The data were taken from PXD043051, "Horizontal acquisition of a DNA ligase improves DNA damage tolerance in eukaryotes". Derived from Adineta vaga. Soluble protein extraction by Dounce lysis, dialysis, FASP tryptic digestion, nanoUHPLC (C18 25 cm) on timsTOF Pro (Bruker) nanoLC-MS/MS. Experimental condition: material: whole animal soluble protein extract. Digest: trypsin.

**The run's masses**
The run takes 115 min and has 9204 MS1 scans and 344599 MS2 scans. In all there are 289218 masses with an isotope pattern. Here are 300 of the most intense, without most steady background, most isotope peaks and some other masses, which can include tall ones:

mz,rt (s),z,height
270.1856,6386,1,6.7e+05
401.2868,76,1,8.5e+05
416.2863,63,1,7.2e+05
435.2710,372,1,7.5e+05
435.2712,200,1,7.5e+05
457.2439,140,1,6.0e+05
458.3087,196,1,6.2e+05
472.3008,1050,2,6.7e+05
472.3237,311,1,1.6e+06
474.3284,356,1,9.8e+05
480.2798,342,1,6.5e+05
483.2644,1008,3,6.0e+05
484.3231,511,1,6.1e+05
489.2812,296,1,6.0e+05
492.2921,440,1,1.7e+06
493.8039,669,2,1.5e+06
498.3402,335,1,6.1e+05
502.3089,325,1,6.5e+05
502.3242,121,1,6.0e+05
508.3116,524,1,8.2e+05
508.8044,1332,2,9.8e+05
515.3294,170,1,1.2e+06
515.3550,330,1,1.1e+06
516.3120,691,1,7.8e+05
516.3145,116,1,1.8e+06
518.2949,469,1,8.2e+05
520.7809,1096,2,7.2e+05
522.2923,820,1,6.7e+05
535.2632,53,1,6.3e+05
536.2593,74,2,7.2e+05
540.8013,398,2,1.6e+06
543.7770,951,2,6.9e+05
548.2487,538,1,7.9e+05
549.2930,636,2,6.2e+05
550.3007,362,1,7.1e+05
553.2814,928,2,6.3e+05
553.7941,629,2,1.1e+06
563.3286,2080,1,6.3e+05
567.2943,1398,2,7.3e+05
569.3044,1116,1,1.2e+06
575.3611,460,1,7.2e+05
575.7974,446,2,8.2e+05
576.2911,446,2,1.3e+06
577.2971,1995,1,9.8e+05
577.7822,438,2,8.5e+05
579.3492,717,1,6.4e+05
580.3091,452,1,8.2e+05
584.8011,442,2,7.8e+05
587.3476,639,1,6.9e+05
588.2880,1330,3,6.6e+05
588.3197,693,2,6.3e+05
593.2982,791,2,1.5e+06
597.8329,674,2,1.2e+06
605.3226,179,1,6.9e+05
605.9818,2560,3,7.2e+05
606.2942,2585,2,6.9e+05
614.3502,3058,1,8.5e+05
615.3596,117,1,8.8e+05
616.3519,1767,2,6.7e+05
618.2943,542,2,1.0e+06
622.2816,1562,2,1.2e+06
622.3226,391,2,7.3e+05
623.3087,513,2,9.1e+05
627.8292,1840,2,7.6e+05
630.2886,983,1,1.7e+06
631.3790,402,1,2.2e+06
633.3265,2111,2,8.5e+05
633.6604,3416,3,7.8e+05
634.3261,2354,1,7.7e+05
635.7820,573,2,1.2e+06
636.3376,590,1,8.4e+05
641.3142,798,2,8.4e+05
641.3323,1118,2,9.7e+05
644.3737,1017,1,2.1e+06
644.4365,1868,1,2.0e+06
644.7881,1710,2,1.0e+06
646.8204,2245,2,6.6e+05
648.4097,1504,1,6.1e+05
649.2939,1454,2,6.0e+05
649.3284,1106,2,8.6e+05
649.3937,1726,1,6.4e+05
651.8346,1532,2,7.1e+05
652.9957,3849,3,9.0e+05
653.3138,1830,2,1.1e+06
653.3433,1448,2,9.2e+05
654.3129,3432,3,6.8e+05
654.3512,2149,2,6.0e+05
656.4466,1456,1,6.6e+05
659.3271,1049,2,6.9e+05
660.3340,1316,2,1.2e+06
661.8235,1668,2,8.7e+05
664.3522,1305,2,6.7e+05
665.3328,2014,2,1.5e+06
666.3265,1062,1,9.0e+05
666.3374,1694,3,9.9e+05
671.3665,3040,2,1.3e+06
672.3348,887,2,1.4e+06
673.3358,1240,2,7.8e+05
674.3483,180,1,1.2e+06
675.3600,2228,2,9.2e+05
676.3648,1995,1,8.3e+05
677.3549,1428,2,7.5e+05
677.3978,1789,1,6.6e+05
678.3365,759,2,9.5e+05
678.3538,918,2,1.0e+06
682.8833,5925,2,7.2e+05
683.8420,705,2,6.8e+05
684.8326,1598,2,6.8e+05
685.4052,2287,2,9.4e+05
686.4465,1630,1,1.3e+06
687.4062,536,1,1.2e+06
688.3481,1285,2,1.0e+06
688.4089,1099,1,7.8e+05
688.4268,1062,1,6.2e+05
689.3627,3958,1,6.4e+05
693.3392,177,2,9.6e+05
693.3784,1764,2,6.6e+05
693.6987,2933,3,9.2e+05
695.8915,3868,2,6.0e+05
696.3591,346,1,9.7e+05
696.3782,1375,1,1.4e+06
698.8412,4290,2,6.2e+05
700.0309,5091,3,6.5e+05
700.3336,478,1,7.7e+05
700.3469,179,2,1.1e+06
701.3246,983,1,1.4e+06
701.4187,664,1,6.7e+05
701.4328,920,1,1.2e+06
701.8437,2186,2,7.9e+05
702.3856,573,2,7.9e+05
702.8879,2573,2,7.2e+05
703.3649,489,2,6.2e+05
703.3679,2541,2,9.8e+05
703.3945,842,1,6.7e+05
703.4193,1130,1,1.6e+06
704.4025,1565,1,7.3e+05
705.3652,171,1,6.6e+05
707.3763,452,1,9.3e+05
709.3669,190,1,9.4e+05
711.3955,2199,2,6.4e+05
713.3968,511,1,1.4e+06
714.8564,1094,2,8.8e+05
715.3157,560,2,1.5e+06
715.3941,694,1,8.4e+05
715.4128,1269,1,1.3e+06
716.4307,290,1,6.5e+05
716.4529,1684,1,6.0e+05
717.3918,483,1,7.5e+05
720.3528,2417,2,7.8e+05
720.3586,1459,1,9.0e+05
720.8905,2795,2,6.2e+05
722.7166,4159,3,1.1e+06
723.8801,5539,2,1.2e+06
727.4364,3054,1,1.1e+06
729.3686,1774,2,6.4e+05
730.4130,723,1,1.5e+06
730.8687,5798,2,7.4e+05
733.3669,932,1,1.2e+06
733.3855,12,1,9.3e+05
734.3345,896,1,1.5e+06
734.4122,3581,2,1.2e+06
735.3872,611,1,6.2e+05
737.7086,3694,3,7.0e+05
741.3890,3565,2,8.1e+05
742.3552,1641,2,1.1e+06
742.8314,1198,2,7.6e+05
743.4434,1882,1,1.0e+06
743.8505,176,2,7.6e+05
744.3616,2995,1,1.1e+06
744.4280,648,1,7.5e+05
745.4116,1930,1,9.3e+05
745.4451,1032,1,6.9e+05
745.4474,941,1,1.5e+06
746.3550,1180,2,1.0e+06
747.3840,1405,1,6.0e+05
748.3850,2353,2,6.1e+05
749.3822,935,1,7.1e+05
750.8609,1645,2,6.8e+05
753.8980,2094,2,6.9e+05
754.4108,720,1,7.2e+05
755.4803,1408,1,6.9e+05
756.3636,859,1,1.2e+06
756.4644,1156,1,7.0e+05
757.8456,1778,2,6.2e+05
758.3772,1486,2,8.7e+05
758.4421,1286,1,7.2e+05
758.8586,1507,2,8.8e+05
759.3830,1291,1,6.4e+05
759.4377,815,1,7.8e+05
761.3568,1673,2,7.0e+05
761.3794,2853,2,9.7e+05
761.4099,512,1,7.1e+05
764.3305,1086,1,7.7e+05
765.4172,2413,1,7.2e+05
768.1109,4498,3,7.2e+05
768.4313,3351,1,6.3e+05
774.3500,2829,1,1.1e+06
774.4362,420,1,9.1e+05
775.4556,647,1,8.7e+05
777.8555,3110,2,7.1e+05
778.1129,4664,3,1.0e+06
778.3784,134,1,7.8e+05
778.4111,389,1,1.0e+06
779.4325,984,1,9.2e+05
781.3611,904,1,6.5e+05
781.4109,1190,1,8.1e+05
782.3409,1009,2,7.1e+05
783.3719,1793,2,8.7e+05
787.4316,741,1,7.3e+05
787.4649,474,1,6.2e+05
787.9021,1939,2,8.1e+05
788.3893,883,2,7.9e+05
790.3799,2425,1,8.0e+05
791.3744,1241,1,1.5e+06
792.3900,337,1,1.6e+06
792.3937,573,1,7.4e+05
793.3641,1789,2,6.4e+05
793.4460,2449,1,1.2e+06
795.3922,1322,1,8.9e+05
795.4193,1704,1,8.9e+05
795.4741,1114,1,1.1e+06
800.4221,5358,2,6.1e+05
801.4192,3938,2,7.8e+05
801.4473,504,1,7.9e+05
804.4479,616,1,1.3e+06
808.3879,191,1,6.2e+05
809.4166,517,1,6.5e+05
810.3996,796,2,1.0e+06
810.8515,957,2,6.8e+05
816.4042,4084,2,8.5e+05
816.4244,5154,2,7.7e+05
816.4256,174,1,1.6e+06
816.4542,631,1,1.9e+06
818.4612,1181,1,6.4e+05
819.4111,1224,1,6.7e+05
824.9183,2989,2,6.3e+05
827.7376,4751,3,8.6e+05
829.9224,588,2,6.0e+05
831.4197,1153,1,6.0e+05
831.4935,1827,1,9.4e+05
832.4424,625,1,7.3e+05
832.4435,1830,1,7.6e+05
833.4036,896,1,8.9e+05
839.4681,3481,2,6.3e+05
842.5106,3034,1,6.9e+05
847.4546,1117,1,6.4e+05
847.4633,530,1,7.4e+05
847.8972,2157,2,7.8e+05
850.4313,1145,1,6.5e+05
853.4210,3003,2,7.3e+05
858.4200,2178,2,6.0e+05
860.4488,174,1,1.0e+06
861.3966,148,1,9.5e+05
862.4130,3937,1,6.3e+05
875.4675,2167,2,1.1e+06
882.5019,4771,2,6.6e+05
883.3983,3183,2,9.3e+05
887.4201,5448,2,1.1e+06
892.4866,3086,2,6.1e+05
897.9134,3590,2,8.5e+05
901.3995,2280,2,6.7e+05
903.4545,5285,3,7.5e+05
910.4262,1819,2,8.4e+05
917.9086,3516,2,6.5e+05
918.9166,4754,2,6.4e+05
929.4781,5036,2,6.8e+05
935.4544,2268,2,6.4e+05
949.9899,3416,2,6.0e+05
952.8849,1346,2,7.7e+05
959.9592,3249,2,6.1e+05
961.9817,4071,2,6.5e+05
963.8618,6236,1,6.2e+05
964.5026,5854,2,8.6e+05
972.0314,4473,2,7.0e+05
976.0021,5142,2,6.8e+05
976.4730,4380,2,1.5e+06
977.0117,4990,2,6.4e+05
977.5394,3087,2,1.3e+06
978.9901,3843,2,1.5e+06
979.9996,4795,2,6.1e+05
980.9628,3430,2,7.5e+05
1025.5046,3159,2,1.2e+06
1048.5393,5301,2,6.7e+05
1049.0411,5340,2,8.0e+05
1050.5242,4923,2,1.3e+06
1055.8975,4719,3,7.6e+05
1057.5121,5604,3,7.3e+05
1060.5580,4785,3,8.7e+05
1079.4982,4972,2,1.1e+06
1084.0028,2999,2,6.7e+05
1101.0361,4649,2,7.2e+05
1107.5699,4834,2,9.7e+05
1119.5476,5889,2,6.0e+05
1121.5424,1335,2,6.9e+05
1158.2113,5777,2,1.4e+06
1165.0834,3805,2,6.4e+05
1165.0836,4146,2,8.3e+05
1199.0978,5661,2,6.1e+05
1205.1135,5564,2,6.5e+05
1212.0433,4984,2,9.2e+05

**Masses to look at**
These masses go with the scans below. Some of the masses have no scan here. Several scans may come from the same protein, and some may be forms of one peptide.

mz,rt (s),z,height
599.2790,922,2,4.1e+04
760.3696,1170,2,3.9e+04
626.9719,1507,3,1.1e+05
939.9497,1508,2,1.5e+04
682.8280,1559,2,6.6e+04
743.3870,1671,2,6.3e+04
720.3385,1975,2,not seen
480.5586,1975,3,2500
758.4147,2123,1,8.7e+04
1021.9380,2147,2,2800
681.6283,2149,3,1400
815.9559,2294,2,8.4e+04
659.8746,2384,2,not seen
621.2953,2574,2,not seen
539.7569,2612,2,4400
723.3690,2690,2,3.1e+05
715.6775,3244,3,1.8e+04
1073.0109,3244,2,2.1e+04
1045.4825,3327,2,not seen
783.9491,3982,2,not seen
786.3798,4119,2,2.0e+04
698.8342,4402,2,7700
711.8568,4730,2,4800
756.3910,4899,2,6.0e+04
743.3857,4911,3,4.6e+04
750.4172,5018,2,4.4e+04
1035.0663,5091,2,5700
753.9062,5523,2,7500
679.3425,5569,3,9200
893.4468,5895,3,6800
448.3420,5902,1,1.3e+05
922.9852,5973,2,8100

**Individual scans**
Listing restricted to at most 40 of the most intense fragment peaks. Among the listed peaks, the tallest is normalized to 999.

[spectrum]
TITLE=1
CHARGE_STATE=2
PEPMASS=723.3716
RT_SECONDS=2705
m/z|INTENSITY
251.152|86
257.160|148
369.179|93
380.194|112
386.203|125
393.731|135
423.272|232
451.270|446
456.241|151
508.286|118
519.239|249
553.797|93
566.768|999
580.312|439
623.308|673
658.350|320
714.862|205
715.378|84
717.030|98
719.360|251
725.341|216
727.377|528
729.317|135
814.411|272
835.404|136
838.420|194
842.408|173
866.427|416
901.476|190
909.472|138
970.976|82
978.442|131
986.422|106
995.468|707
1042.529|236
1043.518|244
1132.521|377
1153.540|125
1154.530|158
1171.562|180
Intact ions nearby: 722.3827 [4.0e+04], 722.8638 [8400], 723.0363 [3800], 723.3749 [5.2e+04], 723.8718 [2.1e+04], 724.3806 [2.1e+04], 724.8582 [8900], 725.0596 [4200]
Peptide call: SILHEFSIDEQK, probability 0.99
Labelled peaks:
- y9^2, 566.768
- y8, 995.468
- y10^2, 623.308
- b6, 727.377
- b4, 451.270
- b5, 580.312
- y7, 866.427
- y9, 1132.521
- b7, 814.411
- y6, 719.360
- y4, 519.239
- b9, 1042.529
- a4, 423.272
- p-NH3^2, 714.862
- b10, 1171.562
- y2-H2O, 257.160
- b8-H2O, 909.472
- y8-NH3, 978.442
- y3-H2O, 386.203
- b10-H2O, 1153.540
- internal LHE, 380.194
- internal LH, 251.152
Likely interfering peptide: ARPMPDGLAEDIDKGEVTPR [z=3] - b4 456.241, y6 658.350, b7 725.341, b8 838.420, y8 901.476

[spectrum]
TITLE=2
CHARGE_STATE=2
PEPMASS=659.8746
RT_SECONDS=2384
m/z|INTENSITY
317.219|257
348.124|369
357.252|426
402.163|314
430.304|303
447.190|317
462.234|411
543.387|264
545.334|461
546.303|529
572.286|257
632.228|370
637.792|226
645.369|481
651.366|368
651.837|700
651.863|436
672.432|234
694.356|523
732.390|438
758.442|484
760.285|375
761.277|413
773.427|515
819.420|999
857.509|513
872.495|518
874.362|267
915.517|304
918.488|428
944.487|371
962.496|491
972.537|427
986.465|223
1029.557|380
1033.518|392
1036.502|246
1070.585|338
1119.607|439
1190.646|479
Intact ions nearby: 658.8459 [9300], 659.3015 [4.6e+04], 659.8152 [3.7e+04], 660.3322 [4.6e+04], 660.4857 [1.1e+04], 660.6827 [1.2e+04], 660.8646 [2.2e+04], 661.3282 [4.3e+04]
Peptide call: KAFDVNVSTPIK, probability 0.99
Labelled peaks:
- y8, 857.509
- b9, 962.496
- y7, 758.442
- y11, 1190.646
- y5, 545.334
- y10, 1119.607
- p-NH3^2 13C, 651.863
- y9, 972.537
- y3, 357.252
- b4, 462.234
- b9-H2O, 944.487
- p-NH3^2, 651.366

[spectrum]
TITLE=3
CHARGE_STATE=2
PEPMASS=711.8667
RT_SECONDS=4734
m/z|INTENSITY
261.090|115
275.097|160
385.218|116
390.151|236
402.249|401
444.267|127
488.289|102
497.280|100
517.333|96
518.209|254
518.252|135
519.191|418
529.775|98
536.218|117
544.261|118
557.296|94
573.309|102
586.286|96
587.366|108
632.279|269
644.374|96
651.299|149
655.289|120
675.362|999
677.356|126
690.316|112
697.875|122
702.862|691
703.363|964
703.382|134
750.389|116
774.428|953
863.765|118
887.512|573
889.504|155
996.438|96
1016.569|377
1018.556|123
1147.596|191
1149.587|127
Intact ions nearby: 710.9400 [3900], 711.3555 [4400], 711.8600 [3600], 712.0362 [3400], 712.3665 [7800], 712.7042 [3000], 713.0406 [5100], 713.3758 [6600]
Peptide call: QFMELVC[+57.0215]IGLGR, probability 0.99
Labelled peaks:
- y6, 675.362
- p-NH3^2, 703.363
- y7, 774.428
- p-H2O^2, 702.862
- y8, 887.512
- b4-NH3, 519.191
- y4, 402.249
- y9, 1016.569
- b5-NH3, 632.279
- b4-H2O, 518.209
- b3-NH3, 390.151
- y10, 1147.596
- y8^2, 444.267
- b4, 536.218
- y4-NH3, 385.218
- internal ME, 261.090

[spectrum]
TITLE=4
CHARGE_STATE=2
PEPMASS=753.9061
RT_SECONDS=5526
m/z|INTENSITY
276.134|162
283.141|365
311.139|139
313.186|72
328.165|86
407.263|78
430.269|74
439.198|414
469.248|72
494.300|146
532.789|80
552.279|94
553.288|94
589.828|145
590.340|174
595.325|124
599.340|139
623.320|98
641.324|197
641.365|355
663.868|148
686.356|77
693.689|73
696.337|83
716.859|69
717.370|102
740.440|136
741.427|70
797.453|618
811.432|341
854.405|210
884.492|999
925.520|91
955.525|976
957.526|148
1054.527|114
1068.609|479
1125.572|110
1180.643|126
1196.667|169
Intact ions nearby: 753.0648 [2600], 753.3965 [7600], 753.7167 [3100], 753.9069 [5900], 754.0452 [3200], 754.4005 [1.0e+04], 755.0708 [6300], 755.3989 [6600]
Peptide call: YFQLASGVFSFLK, probability 0.99
Labelled peaks:
- y8, 884.492
- y9, 955.525
- y7, 797.453
- y10, 1068.609
- b3, 439.198
- a2, 283.141
- y5, 641.365
- y11, 1196.667
- internal FQ, 276.134
- y4, 494.300
- y11-H2O^2, 589.828
- b2, 311.139
- y6, 740.440
- a5, 595.325
- b5, 623.320
- b4, 552.279
- y3, 407.263
- internal QLA, 313.186

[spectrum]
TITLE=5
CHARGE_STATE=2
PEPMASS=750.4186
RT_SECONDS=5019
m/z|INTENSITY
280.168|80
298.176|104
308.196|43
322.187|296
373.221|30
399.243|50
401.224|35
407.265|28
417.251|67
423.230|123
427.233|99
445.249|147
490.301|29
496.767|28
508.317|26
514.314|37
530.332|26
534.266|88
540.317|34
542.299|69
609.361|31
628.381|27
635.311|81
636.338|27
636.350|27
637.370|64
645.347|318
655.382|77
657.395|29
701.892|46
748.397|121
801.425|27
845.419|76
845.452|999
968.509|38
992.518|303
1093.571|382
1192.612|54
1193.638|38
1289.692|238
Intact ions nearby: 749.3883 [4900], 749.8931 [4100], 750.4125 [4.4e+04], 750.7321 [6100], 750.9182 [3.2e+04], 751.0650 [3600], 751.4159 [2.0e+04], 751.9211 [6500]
Peptide call: PLPVTFPITPDFR, probability 0.99
Labelled peaks:
- y7, 845.452
- y9, 1093.571
- y11^2, 645.347
- y8, 992.518
- y2, 322.187
- y11, 1289.692
- y7^2, 423.230
- y6, 748.397
- internal PVT, 298.176
- y4, 534.266
- y5, 635.311
- internal PVT-H2O, 280.168
- b6, 655.382
- internal PVTFP, 542.299
- b6-H2O, 637.370
- y12^2, 701.892
- b3, 308.196
- b5-H2O, 490.301
- b4, 407.265
- y8^2, 496.767
- y11-H2O^2, 636.338
- b5, 508.317

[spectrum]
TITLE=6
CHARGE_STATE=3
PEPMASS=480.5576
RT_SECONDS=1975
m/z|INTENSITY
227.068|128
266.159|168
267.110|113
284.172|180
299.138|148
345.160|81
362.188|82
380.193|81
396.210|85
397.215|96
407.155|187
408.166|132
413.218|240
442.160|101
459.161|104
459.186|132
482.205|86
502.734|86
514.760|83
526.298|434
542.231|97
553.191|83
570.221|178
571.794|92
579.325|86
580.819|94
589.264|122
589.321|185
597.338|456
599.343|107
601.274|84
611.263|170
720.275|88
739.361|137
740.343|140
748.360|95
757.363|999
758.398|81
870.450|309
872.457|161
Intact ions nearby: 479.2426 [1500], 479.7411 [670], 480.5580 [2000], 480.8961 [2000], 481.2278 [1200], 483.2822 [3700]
Peptide call: YYDQIC[+57.0215]AIEHK, probability 0.65 or YYDQLC[+57.0215]AIEHK, probability 0.35
Labelled peaks for the leading candidate:
- y6, 757.363
- y5, 597.338
- y4, 526.298
- y7, 870.450
- y3, 413.218
- internal YDQ, 407.155
- y2, 284.172
- b4, 570.221
- y2-H2O, 266.159
- a2, 299.138
- y6-NH3, 740.343
- y6-H2O, 739.361
- internal EH, 267.110
- b3, 442.160
- y5-H2O, 579.325
- b4-NH3, 553.191
- internal IEH, 380.193
- internal IC[+57.0215]A, 345.160

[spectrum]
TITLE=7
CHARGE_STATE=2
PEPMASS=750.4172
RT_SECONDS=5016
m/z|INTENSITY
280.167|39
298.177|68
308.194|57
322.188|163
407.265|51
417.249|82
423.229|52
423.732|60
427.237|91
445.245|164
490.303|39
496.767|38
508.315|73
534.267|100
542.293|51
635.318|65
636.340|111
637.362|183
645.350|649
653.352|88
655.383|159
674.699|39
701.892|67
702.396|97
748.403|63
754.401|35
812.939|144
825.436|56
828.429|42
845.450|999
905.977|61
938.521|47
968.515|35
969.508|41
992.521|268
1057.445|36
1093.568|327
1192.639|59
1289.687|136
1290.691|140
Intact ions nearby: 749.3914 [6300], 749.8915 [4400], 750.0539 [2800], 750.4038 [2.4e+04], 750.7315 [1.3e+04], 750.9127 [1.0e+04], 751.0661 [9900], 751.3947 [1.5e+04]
Same precursor as scan 5 and at about the same time. Recurring here: that scan's y7, y7^2, y8, y8^2, y9, y11, y11^2 and y12^2.
Peptide call: PLPVTFPITPDFR, probability 0.99
Labelled peaks:
- y7, 845.450
- y11^2, 645.350
- y9, 1093.568
- y8, 992.521
- internal PVTF, 445.245
- y2, 322.188
- b6, 655.383
- y11 13C, 1290.691
- y11, 1289.687
- y11-H2O^2, 636.340
- y4, 534.267
- y12^2 13C, 702.396
- b5, 508.315
- internal PVT, 298.177
- y12^2, 701.892
- y5, 635.318
- y6, 748.403
- y10, 1192.639
- b3, 308.194
- y7^2, 423.229
- b4, 407.265
- y7-NH3, 828.429
- internal PVT-H2O, 280.167
- b5-H2O, 490.303
- y8^2, 496.767

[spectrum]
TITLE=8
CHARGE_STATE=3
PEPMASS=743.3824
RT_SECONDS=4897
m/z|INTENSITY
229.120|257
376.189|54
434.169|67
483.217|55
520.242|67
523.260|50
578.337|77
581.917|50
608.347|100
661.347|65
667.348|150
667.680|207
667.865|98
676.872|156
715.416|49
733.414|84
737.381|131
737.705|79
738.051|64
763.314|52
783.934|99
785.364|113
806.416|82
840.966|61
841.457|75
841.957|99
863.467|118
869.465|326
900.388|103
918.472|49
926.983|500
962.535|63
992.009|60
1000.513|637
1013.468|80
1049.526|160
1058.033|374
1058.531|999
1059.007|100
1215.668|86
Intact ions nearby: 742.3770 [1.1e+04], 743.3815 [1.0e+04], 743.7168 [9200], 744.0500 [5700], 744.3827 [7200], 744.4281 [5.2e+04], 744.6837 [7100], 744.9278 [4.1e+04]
Peptide call: IDFDGNTIHPGVVGDIFGINK, probability 0.99
Labelled peaks:
- y19^2, 1000.513
- y18^2, 926.983
- y20^2, 1058.033
- y17^2, 869.465
- b2, 229.120
- y19^3 13C, 667.680
- y20-NH3^2, 1049.526
- y13^2, 676.872
- y19^3, 667.348
- p-H2O^3, 737.381
- y8, 863.467
- y12^2, 608.347
- y15^2, 783.934
- y13-H2O^2, 667.865
- y12, 1215.668
- y14^2, 733.414
- b9, 1013.468
- p-NH3^3, 737.705
- y5, 578.337
- internal FDGN, 434.169
- y9, 962.535
- y16^2, 840.966
- y19-NH3^2, 992.009
- b3, 376.189
- b7, 763.314
- y18-NH3^2, 918.472

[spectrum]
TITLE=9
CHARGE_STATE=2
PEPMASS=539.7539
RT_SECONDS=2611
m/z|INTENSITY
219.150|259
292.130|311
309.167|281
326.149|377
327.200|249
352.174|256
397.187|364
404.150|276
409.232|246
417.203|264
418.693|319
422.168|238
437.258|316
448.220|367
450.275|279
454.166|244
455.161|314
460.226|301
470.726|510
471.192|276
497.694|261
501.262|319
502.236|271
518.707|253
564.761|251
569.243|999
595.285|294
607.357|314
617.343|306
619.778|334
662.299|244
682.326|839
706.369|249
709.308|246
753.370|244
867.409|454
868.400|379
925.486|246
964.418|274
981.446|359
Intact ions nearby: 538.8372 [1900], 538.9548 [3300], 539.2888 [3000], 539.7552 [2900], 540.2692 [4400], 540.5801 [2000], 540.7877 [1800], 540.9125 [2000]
Peptide call: PNNAIFDC[+57.0215]K, probability 0.99
Labelled peaks:
- y4, 569.243
- y5, 682.326
- y7, 867.409
- b3, 326.149
- b4, 397.187
- y8, 981.446
- y8-NH3, 964.418
- y6, 753.370
- y3, 422.168

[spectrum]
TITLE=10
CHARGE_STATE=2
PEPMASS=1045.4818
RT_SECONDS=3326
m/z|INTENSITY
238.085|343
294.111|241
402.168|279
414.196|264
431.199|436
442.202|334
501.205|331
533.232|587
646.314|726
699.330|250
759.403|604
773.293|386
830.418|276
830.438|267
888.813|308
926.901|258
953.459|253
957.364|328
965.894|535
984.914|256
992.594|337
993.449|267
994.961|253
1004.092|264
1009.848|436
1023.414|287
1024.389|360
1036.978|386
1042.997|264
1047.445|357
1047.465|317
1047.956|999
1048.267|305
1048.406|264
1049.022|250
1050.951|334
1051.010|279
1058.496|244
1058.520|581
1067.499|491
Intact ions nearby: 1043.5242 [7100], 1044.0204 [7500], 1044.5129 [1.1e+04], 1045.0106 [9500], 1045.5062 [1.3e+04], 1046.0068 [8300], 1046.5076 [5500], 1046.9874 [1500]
Peptide call: NAQQTSNDSWQAIINEDR, probability 0.90
Labelled peaks:
- y5, 646.314
- y6, 759.403
- y4, 533.232
- p-NH3^2, 1036.978
- b4, 442.202
- y3-NH3, 402.168
- y7, 830.438

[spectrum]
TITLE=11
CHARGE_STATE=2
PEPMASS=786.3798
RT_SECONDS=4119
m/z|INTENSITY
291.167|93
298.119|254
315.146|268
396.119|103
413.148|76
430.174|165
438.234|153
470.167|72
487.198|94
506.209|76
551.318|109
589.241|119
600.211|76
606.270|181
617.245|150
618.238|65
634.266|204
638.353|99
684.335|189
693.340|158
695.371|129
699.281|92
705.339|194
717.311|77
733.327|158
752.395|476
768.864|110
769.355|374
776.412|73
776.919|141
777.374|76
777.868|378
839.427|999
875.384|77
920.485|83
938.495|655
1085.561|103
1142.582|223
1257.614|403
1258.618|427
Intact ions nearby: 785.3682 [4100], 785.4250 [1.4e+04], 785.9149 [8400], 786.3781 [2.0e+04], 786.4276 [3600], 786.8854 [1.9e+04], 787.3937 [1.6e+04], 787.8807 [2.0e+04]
Peptide call: WQDGFVSGGSLFGSK, probability 0.99
Labelled peaks:
- y9, 839.427
- y10, 938.495
- y8, 752.395
- y13 13C, 1258.618
- y13, 1257.614
- p-NH3^2, 777.868
- b2, 315.146
- b2-NH3, 298.119
- y12, 1142.582
- b5, 634.266
- a6, 705.339
- y14-H2O^2, 684.335
- a5, 606.270
- b3, 430.174
- b6, 733.327
- y14^2, 693.340
- y4, 438.234
- b5-NH3, 617.245
- y7, 695.371
- y5, 551.318
- y11, 1085.561
- y6, 638.353
- b4, 487.198
- y3, 291.167
- y10-H2O, 920.485
- b3-NH3, 413.148
- p-H2O^2, 777.374
- b4-NH3, 470.167

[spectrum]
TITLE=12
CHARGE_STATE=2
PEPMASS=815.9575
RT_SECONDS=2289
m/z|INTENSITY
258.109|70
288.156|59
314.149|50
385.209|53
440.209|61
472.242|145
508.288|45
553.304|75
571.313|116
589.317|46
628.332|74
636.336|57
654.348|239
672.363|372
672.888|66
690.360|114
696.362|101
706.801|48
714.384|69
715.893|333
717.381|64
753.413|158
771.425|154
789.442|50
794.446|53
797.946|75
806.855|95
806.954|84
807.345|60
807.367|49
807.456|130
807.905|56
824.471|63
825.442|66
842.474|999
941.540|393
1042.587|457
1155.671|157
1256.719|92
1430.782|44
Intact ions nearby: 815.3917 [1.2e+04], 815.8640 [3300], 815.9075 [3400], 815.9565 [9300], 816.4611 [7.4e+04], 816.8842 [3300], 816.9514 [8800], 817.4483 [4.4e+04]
Peptide call: TVSSTLTVPLREEAK, probability 0.99
Labelled peaks:
- y7, 842.474
- y9, 1042.587
- y8, 941.540
- b7-H2O, 672.363
- y13^2, 715.893
- b11, 1155.671
- b8-H2O, 771.425
- p-H2O^2 13C, 807.456
- b6-H2O, 571.313
- b7, 690.360
- internal PLREEA, 696.362
- y11, 1256.719
- p-H2O^2, 806.954
- y7-NH3, 825.442
- y7-H2O, 824.471
- b3, 288.156
- b8, 789.442
- b6, 589.317
- y13, 1430.782

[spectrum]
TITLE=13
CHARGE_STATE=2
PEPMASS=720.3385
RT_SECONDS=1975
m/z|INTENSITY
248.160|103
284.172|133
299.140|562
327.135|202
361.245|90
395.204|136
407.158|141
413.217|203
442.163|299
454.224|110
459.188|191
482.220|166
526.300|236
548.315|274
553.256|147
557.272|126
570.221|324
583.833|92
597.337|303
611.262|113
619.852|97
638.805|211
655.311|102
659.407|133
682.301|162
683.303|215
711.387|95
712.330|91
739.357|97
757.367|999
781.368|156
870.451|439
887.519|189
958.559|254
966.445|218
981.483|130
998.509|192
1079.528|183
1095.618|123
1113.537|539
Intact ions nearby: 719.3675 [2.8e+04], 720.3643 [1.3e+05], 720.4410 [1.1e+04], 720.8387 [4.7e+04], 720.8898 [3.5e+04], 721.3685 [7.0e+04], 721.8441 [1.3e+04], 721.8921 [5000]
Peptide call: YYDQIC[+57.0215]AIEHK, probability 0.65 or YYDQLC[+57.0215]AIEHK, probability 0.35
Labelled peaks for the leading candidate:
- y6, 757.367
- a2, 299.140
- y9, 1113.537
- y7, 870.451
- b4, 570.221
- y5, 597.337
- b3, 442.163
- y4, 526.300
- b5, 683.303
- y10^2, 638.805
- y3, 413.217
- b2, 327.135
- y8, 998.509
- internal YDQ, 407.158
- y3-H2O, 395.204
- y2, 284.172
- y8-NH3, 981.483
- y9^2, 557.272
- a5, 655.311
- y6-H2O, 739.357

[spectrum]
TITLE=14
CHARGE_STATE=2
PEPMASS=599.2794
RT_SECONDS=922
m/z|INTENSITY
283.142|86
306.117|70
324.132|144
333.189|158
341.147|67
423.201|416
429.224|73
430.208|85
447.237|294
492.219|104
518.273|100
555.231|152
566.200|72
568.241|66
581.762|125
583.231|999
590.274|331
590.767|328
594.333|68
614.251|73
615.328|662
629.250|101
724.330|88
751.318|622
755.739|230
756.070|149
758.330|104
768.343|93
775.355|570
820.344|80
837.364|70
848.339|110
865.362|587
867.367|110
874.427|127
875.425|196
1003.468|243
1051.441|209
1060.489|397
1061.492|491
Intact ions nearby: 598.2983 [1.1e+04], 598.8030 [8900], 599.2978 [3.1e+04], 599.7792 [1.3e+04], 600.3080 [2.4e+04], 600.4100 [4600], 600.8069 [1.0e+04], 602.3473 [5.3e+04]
Peptide call: none found

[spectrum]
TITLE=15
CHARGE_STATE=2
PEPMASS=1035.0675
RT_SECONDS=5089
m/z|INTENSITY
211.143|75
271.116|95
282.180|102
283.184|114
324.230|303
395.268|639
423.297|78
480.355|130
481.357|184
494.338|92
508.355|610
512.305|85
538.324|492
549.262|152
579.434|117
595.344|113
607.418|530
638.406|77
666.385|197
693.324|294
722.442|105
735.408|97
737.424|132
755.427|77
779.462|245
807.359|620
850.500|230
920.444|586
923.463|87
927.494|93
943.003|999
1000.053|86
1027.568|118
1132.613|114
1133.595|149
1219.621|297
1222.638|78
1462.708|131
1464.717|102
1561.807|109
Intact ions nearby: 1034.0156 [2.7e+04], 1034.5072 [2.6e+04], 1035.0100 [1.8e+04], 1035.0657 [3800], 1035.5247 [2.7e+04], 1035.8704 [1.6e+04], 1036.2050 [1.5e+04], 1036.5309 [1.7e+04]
Peptide call: ALPLLVDGASVILNGSNSSNK, probability 0.99
Labelled peaks:
- y19^2, 943.003
- b4, 395.268
- y8, 807.359
- b5, 508.355
- y9, 920.444
- b6, 607.418
- internal PLLVD, 538.324
- internal LPL, 324.230
- y12, 1219.621
- y7, 693.324
- b8, 779.462
- b9, 850.500
- y5, 549.262
- y15, 1462.708
- a5, 480.355
- y11, 1132.613
- internal PLLVDG, 595.344
- y16, 1561.807
- b7, 722.442
- b3, 282.180
- internal PLLV, 423.297
- internal LP, 211.143

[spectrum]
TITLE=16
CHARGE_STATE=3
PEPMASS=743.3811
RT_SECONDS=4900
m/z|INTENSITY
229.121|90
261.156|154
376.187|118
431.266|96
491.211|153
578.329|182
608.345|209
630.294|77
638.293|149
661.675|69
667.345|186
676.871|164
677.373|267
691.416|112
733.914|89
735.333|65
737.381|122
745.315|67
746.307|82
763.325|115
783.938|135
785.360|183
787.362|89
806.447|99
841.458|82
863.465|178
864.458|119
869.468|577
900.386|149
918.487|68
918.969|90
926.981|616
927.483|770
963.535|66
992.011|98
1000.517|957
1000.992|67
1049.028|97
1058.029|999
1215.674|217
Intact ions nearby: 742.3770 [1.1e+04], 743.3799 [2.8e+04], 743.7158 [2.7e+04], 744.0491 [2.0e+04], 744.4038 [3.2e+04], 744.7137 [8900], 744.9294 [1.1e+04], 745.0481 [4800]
The same precursor as scan 8 and at about the same time. The peaks in common include that scan's y12^2, y13^2, y15^2, y17^2, y18^2, y19^2, y19^3 and y20^2.
Peptide call: IDFDGNTIHPGVVGDIFGINK, probability 0.99
Labelled peaks:
- y20^2, 1058.029
- y19^2, 1000.517
- y18^2 13C, 927.483
- y18^2, 926.981
- y17^2, 869.468
- y13^2 13C, 677.373
- y12, 1215.674
- y12^2, 608.345
- y19^3, 667.345
- y5, 578.329
- y8, 863.465
- y13^2, 676.871
- y2, 261.156
- b4, 491.211
- y15^2, 783.938
- p-H2O^3, 737.381
- b3, 376.187
- b7, 763.325
- y6, 691.416
- y7, 806.447
- y19-NH3^2, 992.011
- y20-H2O^2, 1049.028
- y4, 431.266
- b2, 229.121
- b7-NH3, 746.307
- b7-H2O, 745.315
- a7, 735.333

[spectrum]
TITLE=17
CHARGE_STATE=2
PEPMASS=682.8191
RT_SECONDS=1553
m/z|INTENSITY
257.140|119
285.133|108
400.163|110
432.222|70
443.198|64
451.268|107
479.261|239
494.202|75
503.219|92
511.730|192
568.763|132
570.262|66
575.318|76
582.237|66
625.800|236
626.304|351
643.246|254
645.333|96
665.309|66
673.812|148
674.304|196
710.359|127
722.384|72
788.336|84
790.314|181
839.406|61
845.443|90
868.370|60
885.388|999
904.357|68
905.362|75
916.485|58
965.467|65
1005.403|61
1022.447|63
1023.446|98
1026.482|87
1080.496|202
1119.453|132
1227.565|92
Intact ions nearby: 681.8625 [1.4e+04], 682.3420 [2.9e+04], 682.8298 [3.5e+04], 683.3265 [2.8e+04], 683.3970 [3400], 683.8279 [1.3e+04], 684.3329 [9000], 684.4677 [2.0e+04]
Peptide call: HFDNEFNTNVK, probability 0.99
Labelled peaks:
- b5, 643.246
- y9, 1080.496
- p-NH3^2, 674.304
- b6, 790.314
- p-H2O^2, 673.812
- b9, 1119.453
- a2, 257.140
- b3, 400.163
- b2, 285.133
- y10, 1227.565
- y5, 575.318
- b8-H2O^2, 494.202
- b7 13C, 905.362
- y6, 722.384
- b7, 904.357
- y8, 965.467
- b8, 1005.403

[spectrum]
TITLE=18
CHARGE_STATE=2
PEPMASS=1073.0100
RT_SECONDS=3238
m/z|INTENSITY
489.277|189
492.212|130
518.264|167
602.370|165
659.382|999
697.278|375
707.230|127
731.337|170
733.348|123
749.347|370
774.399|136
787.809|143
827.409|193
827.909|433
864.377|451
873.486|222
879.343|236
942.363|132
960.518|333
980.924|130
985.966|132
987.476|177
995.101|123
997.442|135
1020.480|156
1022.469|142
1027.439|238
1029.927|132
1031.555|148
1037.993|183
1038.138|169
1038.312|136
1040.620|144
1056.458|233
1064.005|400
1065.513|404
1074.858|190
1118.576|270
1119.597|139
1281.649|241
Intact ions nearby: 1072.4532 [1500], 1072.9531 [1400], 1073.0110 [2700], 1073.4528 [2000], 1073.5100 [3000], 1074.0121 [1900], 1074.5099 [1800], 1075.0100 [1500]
Peptide call: ATFGDKEDYSASVDGLNSLR, probability 0.99
Labelled peaks:
- y6, 659.382
- b8, 864.377
- p-H2O^2, 1064.005
- b7, 749.347
- y9, 960.518
- y11, 1118.576
- y12, 1281.649
- b9, 1027.439
- y8, 873.486
- y15^2, 827.409
- y4, 489.277
- b7-H2O, 731.337
- y5, 602.370
- y10, 1031.555
- y7, 774.399
- b19^2, 985.966
- b5, 492.212

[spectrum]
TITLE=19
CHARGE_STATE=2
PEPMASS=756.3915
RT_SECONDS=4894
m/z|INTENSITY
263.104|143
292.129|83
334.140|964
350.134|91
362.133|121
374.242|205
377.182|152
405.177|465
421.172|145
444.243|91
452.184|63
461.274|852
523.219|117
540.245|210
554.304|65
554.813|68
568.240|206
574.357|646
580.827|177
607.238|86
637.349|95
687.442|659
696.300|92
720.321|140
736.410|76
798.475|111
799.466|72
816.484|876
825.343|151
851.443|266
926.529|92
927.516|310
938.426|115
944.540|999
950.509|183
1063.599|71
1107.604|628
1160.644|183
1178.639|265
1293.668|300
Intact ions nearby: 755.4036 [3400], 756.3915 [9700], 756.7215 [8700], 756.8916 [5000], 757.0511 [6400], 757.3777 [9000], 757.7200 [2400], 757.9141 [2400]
Peptide call: AYDAFQELLSNLK, probability 0.99
Labelled peaks:
- y8, 944.540
- internal DAF, 334.140
- y7, 816.484
- y4, 461.274
- y6, 687.442
- y5, 574.357
- internal FQE, 405.177
- y8-NH3, 927.516
- a5, 540.245
- b5, 568.240
- y3, 374.242
- b7, 825.343
- b4, 421.172
- b8, 938.426
- y7-H2O, 798.475
- b6, 696.300
- y8-H2O, 926.529
- b3, 350.134
- y4-NH3, 444.243

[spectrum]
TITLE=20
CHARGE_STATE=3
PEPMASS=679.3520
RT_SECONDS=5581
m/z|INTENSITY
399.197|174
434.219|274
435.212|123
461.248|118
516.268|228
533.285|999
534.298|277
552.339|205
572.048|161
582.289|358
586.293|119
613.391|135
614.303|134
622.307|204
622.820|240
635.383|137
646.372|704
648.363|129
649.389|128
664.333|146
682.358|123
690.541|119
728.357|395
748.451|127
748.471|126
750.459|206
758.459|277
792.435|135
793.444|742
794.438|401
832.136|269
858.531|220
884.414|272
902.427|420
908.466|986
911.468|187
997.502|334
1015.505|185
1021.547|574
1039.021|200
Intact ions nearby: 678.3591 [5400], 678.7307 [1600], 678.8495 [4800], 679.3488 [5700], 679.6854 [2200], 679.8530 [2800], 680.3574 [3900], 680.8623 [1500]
Peptide call: ENDKLQSSILDFLVQMR, probability 0.99
Labelled peaks:
- y4, 533.285
- y7, 908.466
- y6, 793.444
- y5, 646.372
- y8, 1021.547
- b8, 902.427
- b6, 728.357
- b5-H2O, 582.289
- b9-H2O, 997.502
- y3, 434.219
- b8-H2O, 884.414
- y4-NH3, 516.268
- b11^2, 622.307
- b9, 1015.505
- b7-H2O^2, 399.197

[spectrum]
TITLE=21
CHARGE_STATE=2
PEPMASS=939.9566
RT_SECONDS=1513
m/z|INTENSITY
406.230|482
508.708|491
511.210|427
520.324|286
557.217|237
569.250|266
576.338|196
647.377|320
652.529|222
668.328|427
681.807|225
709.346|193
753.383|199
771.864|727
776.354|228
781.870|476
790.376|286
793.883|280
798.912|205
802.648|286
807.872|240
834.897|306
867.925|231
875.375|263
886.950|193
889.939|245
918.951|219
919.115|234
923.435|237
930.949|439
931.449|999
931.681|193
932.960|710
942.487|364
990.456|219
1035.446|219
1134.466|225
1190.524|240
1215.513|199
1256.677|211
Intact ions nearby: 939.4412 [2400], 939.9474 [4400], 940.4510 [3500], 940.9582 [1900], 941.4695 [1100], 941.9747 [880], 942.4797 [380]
Peptide call: C[+57.0215]VNHNHNWAVAGLSATK, probability 0.90
Labelled peaks:
- p-NH3^2, 931.449
- b14-H2O^2, 771.864
- y4, 406.230
- p-H2O^2, 930.949
- b4, 511.210
- y7, 647.377
- b15-NH3^2, 807.872
- y14^2, 753.383
- b10-NH3, 1215.513
- y6, 576.338

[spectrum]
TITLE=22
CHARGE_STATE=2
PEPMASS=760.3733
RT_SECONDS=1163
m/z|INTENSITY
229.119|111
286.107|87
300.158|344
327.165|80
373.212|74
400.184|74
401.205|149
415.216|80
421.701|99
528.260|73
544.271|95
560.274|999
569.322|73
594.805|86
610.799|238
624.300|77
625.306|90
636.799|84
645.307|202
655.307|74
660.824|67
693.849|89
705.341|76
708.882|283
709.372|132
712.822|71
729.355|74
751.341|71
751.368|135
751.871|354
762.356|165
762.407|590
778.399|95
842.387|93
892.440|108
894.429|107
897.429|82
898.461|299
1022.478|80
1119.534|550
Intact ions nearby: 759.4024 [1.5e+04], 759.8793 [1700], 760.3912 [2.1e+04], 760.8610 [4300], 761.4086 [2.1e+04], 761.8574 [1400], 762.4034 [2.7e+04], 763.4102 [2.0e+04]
Peptide call: no peptide assigned

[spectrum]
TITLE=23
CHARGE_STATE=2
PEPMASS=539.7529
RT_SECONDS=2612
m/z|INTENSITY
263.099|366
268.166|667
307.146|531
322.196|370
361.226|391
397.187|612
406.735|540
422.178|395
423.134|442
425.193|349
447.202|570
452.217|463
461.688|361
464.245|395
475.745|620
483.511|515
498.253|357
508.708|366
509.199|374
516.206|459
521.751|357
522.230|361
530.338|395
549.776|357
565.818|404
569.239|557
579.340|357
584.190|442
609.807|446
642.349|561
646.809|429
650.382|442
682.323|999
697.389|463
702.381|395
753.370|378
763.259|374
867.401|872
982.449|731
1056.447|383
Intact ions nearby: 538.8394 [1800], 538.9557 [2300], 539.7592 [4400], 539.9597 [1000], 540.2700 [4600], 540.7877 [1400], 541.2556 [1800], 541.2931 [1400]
Same precursor as scan 9 and at about the same time. The peaks in common include scan 9's b4, y3, y4, y5, y6 and y7.
Peptide call: PNNAIFDC[+57.0215]K, probability 0.98
Labelled peaks:
- y5, 682.323
- y7, 867.401
- b4, 397.187
- y4, 569.239
- y2, 307.146
- internal FDC[+57.0215], 423.134
- y3, 422.178
- y6, 753.370
- y7-H2O^2, 425.193

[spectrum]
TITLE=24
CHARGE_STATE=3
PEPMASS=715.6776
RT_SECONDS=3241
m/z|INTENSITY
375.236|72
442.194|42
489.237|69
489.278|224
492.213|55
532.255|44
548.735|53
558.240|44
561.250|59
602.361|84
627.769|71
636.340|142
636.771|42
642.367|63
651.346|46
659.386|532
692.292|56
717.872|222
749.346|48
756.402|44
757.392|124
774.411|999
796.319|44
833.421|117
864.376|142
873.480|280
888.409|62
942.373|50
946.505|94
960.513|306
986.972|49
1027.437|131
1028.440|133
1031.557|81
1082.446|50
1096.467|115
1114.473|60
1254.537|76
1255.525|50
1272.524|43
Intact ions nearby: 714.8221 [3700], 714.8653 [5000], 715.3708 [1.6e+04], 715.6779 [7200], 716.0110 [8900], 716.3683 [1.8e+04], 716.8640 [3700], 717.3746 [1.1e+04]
The same neutral mass as scan 18, in a different charge state and at about the same time. The peaks in common include that scan's b9, y4, y5, y6, y7, y8, y9 and y10.
Peptide call: ATFGDKEDYSASVDGLNSLR, probability 0.99
Labelled peaks:
- y7, 774.411
- y6, 659.386
- y9, 960.513
- y8, 873.480
- y4, 489.278
- b8, 864.376
- b9 13C, 1028.440
- b9, 1027.437
- y7-NH3, 757.392
- b10-H2O, 1096.467
- y5, 602.361
- y10, 1031.557
- b12-H2O, 1254.537
- y3, 375.236
- b12-H2O^2, 627.769
- y6-NH3, 642.367
- b10, 1114.473
- b5, 492.213
- b10-H2O^2, 548.735
- b12-NH3, 1255.525
- y18^2, 986.972
- b7, 749.346
- y7-H2O, 756.402
- b12, 1272.524
- b12^2, 636.771

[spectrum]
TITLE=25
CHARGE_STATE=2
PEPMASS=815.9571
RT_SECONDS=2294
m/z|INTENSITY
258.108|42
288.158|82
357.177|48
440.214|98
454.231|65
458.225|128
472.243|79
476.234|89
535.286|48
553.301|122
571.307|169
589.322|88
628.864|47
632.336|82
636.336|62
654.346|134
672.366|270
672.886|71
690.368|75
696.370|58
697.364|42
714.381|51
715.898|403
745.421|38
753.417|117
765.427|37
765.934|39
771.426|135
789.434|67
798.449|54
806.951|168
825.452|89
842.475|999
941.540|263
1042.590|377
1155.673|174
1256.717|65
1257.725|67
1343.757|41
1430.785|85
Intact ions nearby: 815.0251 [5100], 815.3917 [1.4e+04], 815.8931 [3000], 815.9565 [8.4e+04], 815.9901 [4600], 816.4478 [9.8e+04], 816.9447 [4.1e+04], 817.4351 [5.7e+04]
Same precursor as scan 12 and at about the same time. The peaks in common include that scan's b8, b11, y7, y8, y9, y11, y13 and y13^2.
Peptide call: TVSSTLTVPLREEAK, probability 0.99
Labelled peaks:
- y7, 842.475
- y13^2, 715.898
- y9, 1042.590
- y8, 941.540
- b11, 1155.673
- b6-H2O, 571.307
- p-H2O^2, 806.951
- b8-H2O, 771.426
- b5-H2O, 458.225
- y7-NH3, 825.452
- b5, 476.234
- b6, 589.322
- y13, 1430.785
- b3, 288.158
- y5, 632.336
- b7, 690.368
- b8, 789.434
- y11 13C, 1257.725
- y11, 1256.717
- internal PLREEA, 696.370
- b4-H2O, 357.177
- y11^2, 628.864
- y12, 1343.757
- y14^2 13C, 765.934
- y6, 745.421
- y14^2, 765.427

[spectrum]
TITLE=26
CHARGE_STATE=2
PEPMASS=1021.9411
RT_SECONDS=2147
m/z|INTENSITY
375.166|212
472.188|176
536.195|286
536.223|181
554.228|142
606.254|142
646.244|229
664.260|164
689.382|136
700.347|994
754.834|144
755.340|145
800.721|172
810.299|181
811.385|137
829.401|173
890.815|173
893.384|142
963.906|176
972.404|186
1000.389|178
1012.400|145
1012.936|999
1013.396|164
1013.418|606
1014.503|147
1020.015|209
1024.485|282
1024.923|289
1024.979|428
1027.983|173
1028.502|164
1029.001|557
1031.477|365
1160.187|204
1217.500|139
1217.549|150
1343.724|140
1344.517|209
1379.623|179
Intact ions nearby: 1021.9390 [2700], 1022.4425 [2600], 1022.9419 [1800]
Peptide call: EQYDQYGQAMEPQYHR, probability 0.90
Labelled peaks:
- p-H2O^2, 1012.936
- y5, 700.347
- p-NH3^2, 1013.418
- y8, 1031.477
- b4, 536.195
- b5-H2O, 646.244
- b6-NH3, 810.299
- y11, 1379.623
- y6, 829.401
- b5, 664.260
- b8 13C, 1013.396
- b8, 1012.400
- y14^2, 893.384
- y6-H2O, 811.385

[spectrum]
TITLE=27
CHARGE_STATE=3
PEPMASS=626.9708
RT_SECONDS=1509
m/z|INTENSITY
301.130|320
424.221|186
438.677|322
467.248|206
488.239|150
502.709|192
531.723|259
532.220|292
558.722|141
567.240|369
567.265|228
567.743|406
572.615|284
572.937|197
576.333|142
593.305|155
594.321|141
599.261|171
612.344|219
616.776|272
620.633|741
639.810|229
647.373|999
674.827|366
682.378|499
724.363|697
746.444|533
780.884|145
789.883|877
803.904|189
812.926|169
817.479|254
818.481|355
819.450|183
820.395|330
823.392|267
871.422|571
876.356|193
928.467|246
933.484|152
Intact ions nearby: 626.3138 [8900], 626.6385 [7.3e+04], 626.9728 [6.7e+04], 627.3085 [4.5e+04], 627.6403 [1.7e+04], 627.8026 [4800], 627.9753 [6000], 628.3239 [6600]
Peptide call: C[+57.0215]VNHNHNWAVAGLSATK, probability 0.90
Labelled peaks:
- y7, 647.373
- y8, 746.444
- b9^2 13C, 567.743
- b9^2, 567.240
- b7^2, 438.677
- b8^2 13C, 532.220
- b10^2, 616.776
- b8^2, 531.723
- y9, 817.479
- b7, 876.356
- y6, 576.333
- b9-NH3^2, 558.722

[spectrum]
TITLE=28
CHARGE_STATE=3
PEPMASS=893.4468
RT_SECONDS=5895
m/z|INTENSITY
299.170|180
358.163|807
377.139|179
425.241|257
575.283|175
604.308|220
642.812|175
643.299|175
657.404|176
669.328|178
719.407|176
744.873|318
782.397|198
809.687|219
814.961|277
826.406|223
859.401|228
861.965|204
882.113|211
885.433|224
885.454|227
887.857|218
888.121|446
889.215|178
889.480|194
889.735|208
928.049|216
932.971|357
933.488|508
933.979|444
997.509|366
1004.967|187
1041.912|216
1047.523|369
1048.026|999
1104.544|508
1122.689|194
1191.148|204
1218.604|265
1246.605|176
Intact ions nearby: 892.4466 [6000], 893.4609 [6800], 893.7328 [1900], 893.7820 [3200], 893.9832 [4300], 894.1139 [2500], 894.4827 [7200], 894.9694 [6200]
Peptide call: ELDINTQTLYQLAQYIQEAMHR, probability 0.80 or ELDINTQTLYQLAQYLQEAMHR, probability 0.10
Labelled peaks for the leading candidate:
- b3, 358.163
- y18^2, 1104.544
- y8, 1047.523
- y15^2, 932.971
- y20^2, 1218.604
- y10, 1246.605
- y5, 643.299

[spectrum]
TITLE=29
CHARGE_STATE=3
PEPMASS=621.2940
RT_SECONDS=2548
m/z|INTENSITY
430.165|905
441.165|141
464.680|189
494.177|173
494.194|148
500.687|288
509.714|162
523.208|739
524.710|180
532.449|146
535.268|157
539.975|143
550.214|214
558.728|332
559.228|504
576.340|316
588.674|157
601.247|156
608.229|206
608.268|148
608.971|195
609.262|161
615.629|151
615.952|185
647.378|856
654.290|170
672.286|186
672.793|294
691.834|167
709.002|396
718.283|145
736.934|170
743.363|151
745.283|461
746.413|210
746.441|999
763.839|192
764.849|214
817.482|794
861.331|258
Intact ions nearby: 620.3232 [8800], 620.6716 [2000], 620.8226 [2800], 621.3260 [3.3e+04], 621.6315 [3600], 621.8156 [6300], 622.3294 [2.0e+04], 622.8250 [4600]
Peptide call: C[+57.0215]VN[-17.0265]HNHNWAVAGLSATK, probability 0.45 or C[+57.0215]VNHN[-17.0265]HNWAVAGLSATK, probability 0.25
Labelled peaks for the leading candidate:
- y8, 746.441
- b7^2, 430.165
- y7, 647.378
- y9, 817.482
- b8^2, 523.208
- b6, 745.283
- b9^2, 558.728
- y6, 576.340
- b12^2 13C, 672.793
- b9-NH3^2, 550.214
- b5, 608.229
- b14-NH3^2, 763.839
- b12^2, 672.286
- b4, 494.177
- p-NH3^3, 615.629
- b10^2, 608.268

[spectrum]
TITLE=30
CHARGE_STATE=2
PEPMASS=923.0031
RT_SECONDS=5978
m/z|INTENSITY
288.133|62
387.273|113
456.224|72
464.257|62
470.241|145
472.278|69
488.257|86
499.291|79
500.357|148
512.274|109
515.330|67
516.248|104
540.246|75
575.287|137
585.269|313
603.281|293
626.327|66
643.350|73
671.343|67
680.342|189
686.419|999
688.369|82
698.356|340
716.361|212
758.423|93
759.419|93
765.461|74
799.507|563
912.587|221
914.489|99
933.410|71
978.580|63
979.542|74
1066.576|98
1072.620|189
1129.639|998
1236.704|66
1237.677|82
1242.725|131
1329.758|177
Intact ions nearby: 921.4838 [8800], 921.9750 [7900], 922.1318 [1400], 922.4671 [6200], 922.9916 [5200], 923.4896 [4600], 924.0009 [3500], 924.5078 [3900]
Peptide call: LDTWSIGC[+57.0215]ILGELIVR, probability 0.99
Labelled peaks:
- y6, 686.419
- y10, 1129.639
- y7, 799.507
- b6-H2O, 698.356
- b5-H2O, 585.269
- b5, 603.281
- y8, 912.587
- b6, 716.361
- y9, 1072.620
- y12, 1329.758
- y4, 500.357
- a5, 575.287
- y11, 1242.725
- y3, 387.273
- b4, 516.248
- p-NH3^2, 914.489
- y13^2, 758.423
- a6, 688.369
- b8, 933.410
- internal TW, 288.133

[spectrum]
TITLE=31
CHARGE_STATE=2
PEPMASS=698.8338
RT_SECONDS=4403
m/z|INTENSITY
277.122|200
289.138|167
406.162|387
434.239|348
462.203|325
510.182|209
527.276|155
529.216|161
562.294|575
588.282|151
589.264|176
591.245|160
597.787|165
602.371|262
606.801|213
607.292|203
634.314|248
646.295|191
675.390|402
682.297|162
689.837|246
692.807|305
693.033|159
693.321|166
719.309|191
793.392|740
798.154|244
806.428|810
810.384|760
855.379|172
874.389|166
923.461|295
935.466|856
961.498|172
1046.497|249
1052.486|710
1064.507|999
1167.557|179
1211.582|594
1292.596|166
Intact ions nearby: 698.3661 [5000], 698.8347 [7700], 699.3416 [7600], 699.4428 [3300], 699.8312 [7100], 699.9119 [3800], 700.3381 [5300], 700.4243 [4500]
Peptide call: NAFEEMIQWTK, probability 0.99
Labelled peaks:
- y8, 1064.507
- y7, 935.466
- y6, 806.428
- y9, 1211.582
- y4, 562.294
- y5, 675.390
- internal FEE, 406.162
- y3, 434.239
- b4, 462.203
- y8-H2O, 1046.497
- p-H2O^2, 689.837
- internal FE, 277.122
- y9-NH3^2, 597.787
- b5, 591.245

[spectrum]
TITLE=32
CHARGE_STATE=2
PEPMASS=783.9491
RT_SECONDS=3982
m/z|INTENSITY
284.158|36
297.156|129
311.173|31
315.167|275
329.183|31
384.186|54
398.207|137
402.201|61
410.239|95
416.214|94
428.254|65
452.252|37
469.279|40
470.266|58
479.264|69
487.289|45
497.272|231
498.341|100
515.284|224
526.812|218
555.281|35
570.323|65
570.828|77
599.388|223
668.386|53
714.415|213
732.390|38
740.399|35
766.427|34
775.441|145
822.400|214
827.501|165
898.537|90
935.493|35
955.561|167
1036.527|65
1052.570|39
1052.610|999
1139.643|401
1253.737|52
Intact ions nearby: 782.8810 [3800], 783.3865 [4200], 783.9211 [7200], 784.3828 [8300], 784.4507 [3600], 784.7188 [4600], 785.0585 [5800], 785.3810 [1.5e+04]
Peptide call: VNTISPGAIDTPLLR, probability 0.70 or VNTLSPGAIDTPLLR, probability 0.30
Labelled peaks for the leading candidate:
- y10, 1052.610
- y11, 1139.643
- b3, 315.167
- b5-H2O, 497.272
- b5, 515.284
- y5, 599.388
- y10^2, 526.812
- y6, 714.415
- y9, 955.561
- y7, 827.501
- p-NH3^2, 775.441
- b3-H2O, 297.156
- y4, 498.341
- b4-H2O, 410.239
- internal NTIS, 416.214
- y8, 898.537
- y11^2 13C, 570.828
- b4, 428.254
- y11^2, 570.323
- y13-H2O^2, 668.386
- a5, 487.289
- y9-H2O^2, 469.279
- b8, 740.399
- internal PGAIDT, 555.281
- internal NTI, 329.183
- internal NTI-H2O, 311.173

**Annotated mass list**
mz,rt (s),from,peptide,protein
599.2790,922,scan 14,unlabelled,-
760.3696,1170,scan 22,unlabelled,-
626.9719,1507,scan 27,C[+57.0215]VNHNHNWAVAGLSATK,Class II aldolase/adducin N-terminal domain-containing protein (A0A814T3I8)
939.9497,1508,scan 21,C[+57.0215]VNHNHNWAVAGLSATK,Class II aldolase/adducin N-terminal domain-containing protein (A0A814T3I8)
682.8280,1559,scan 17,HFDNEFNTNVK,Short-chain dehydrogenase-like protein (A0A0N9M4Z5)
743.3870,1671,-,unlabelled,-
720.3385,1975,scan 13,YYDQIC[+57.0215]AIEHK (I or L uncertain),Protein kinase domain-containing protein (A0A813P8E1)
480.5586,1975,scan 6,YYDQIC[+57.0215]AIEHK (I or L uncertain),Protein kinase domain-containing protein (A0A813P8E1)
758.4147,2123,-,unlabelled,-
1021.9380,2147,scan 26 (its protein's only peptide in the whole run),EQYDQYGQAMEPQYHR,J domain-containing protein (A0A813S2A8) (rests on one peptide)
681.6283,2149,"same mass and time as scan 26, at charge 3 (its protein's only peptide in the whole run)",EQYDQYGQAMEPQYHR,J domain-containing protein (A0A813S2A8) (rests on one peptide)
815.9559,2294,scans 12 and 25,TVSSTLTVPLREEAK,Protein kinase domain-containing protein (A0A813P8E1)
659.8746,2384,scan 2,KAFDVNVSTPIK,Protein kinase domain-containing protein (A0A813P8E1)
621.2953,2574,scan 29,C[+57.0215]VN[-17.0265]HNHNWAVAGLSATK (only a guess),"Class II aldolase/adducin N-terminal domain-containing protein (A0A814T3I8), if the peptide is right"
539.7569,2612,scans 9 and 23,PNNAIFDC[+57.0215]K,Uncharacterized protein (A0A813WJ80)
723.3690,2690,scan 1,SILHEFSIDEQK,Class II aldolase/adducin N-terminal domain-containing protein (A0A814T3I8)
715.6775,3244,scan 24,ATFGDKEDYSASVDGLNSLR,Protein kinase domain-containing protein (A0A813P8E1)
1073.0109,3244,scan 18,ATFGDKEDYSASVDGLNSLR,Protein kinase domain-containing protein (A0A813P8E1)
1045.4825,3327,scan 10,NAQQTSNDSWQAIINEDR,Uncharacterized protein (A0A813WJ80)
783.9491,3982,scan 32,VNTISPGAIDTPLLR (I or L uncertain),Short-chain dehydrogenase-like protein (A0A0N9M4Z5)
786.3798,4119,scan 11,WQDGFVSGGSLFGSK,Protein kinase domain-containing protein (A0A813P8E1)
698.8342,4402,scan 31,NAFEEMIQWTK,"Isocitrate dehydrogenase [NAD] subunit, mitochondrial (A0A813VUV7)"
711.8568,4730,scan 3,QFMELVC[+57.0215]IGLGR,"a variant or close relative of Isocitrate dehydrogenase [NAD] subunit, mitochondrial (A0A813VUV7)"
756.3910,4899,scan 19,AYDAFQELLSNLK,Protein kinase domain-containing protein (A0A813P8E1)
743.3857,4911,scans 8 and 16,IDFDGNTIHPGVVGDIFGINK,Class II aldolase/adducin N-terminal domain-containing protein (A0A814T3I8)
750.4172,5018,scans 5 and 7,PLPVTFPITPDFR,Protein kinase domain-containing protein (A0A813P8E1)
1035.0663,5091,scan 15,ALPLLVDGASVILNGSNSSNK,Short-chain dehydrogenase-like protein (A0A0N9M4Z5)
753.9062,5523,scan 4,YFQLASGVFSFLK,Protein kinase domain-containing protein (A0A813P8E1)
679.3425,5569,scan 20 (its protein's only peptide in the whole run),ENDKLQSSILDFLVQMR,Uncharacterized protein (A0A813P0D0) (rests on one peptide)
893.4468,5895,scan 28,ELDINTQTLYQLAQYIQEAMHR (I or L uncertain),Uncharacterized protein (A0A813WJ80)
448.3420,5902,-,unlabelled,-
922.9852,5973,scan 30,LDTWSIGC[+57.0215]ILGELIVR,Protein kinase domain-containing protein (A0A813P8E1)

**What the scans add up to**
- Scans 1, 8, 16, 21 and 27: 3 peptides of Class II aldolase/adducin N-terminal domain-containing protein (EDS130_LOCUS42126, A0A814T3I8, Adineta ricciae). These scans cover residues 60-71, 129-149 and 167-183 of its 320 residues. Scan 29 may belong here too.
- Scans 2, 4, 5, 6, 7, 11, 12, 13, 18, 19, 24, 25 and 30: 9 peptides of Protein kinase domain-containing protein (EDS130_LOCUS2256, A0A813P8E1, Adineta ricciae). These scans cover residues 43-54, 59-78, 97-107, 121-135, 180-192, 372-384, 511-525, 692-704 and 1124-1139 of its 1284 residues.
- Scans 3 and 31: 2 peptides of Isocitrate dehydrogenase [NAD] subunit, mitochondrial (EDS130_LOCUS1304, A0A813VUV7, Adineta ricciae) or of its close relatives.
- Scans 9, 10, 23 and 28: 3 peptides of Uncharacterized protein (EDS130_LOCUS7869, A0A813WJ80, Adineta ricciae). These scans cover residues 698-706, 805-826 and 843-860 of its 1192 residues.
- Scans 15, 17 and 32: 3 peptides of Short-chain dehydrogenase-like protein (A0A0N9M4Z5, Adineta steineri). These scans cover residues 65-75, 84-104 and 137-151 of its 154 residues.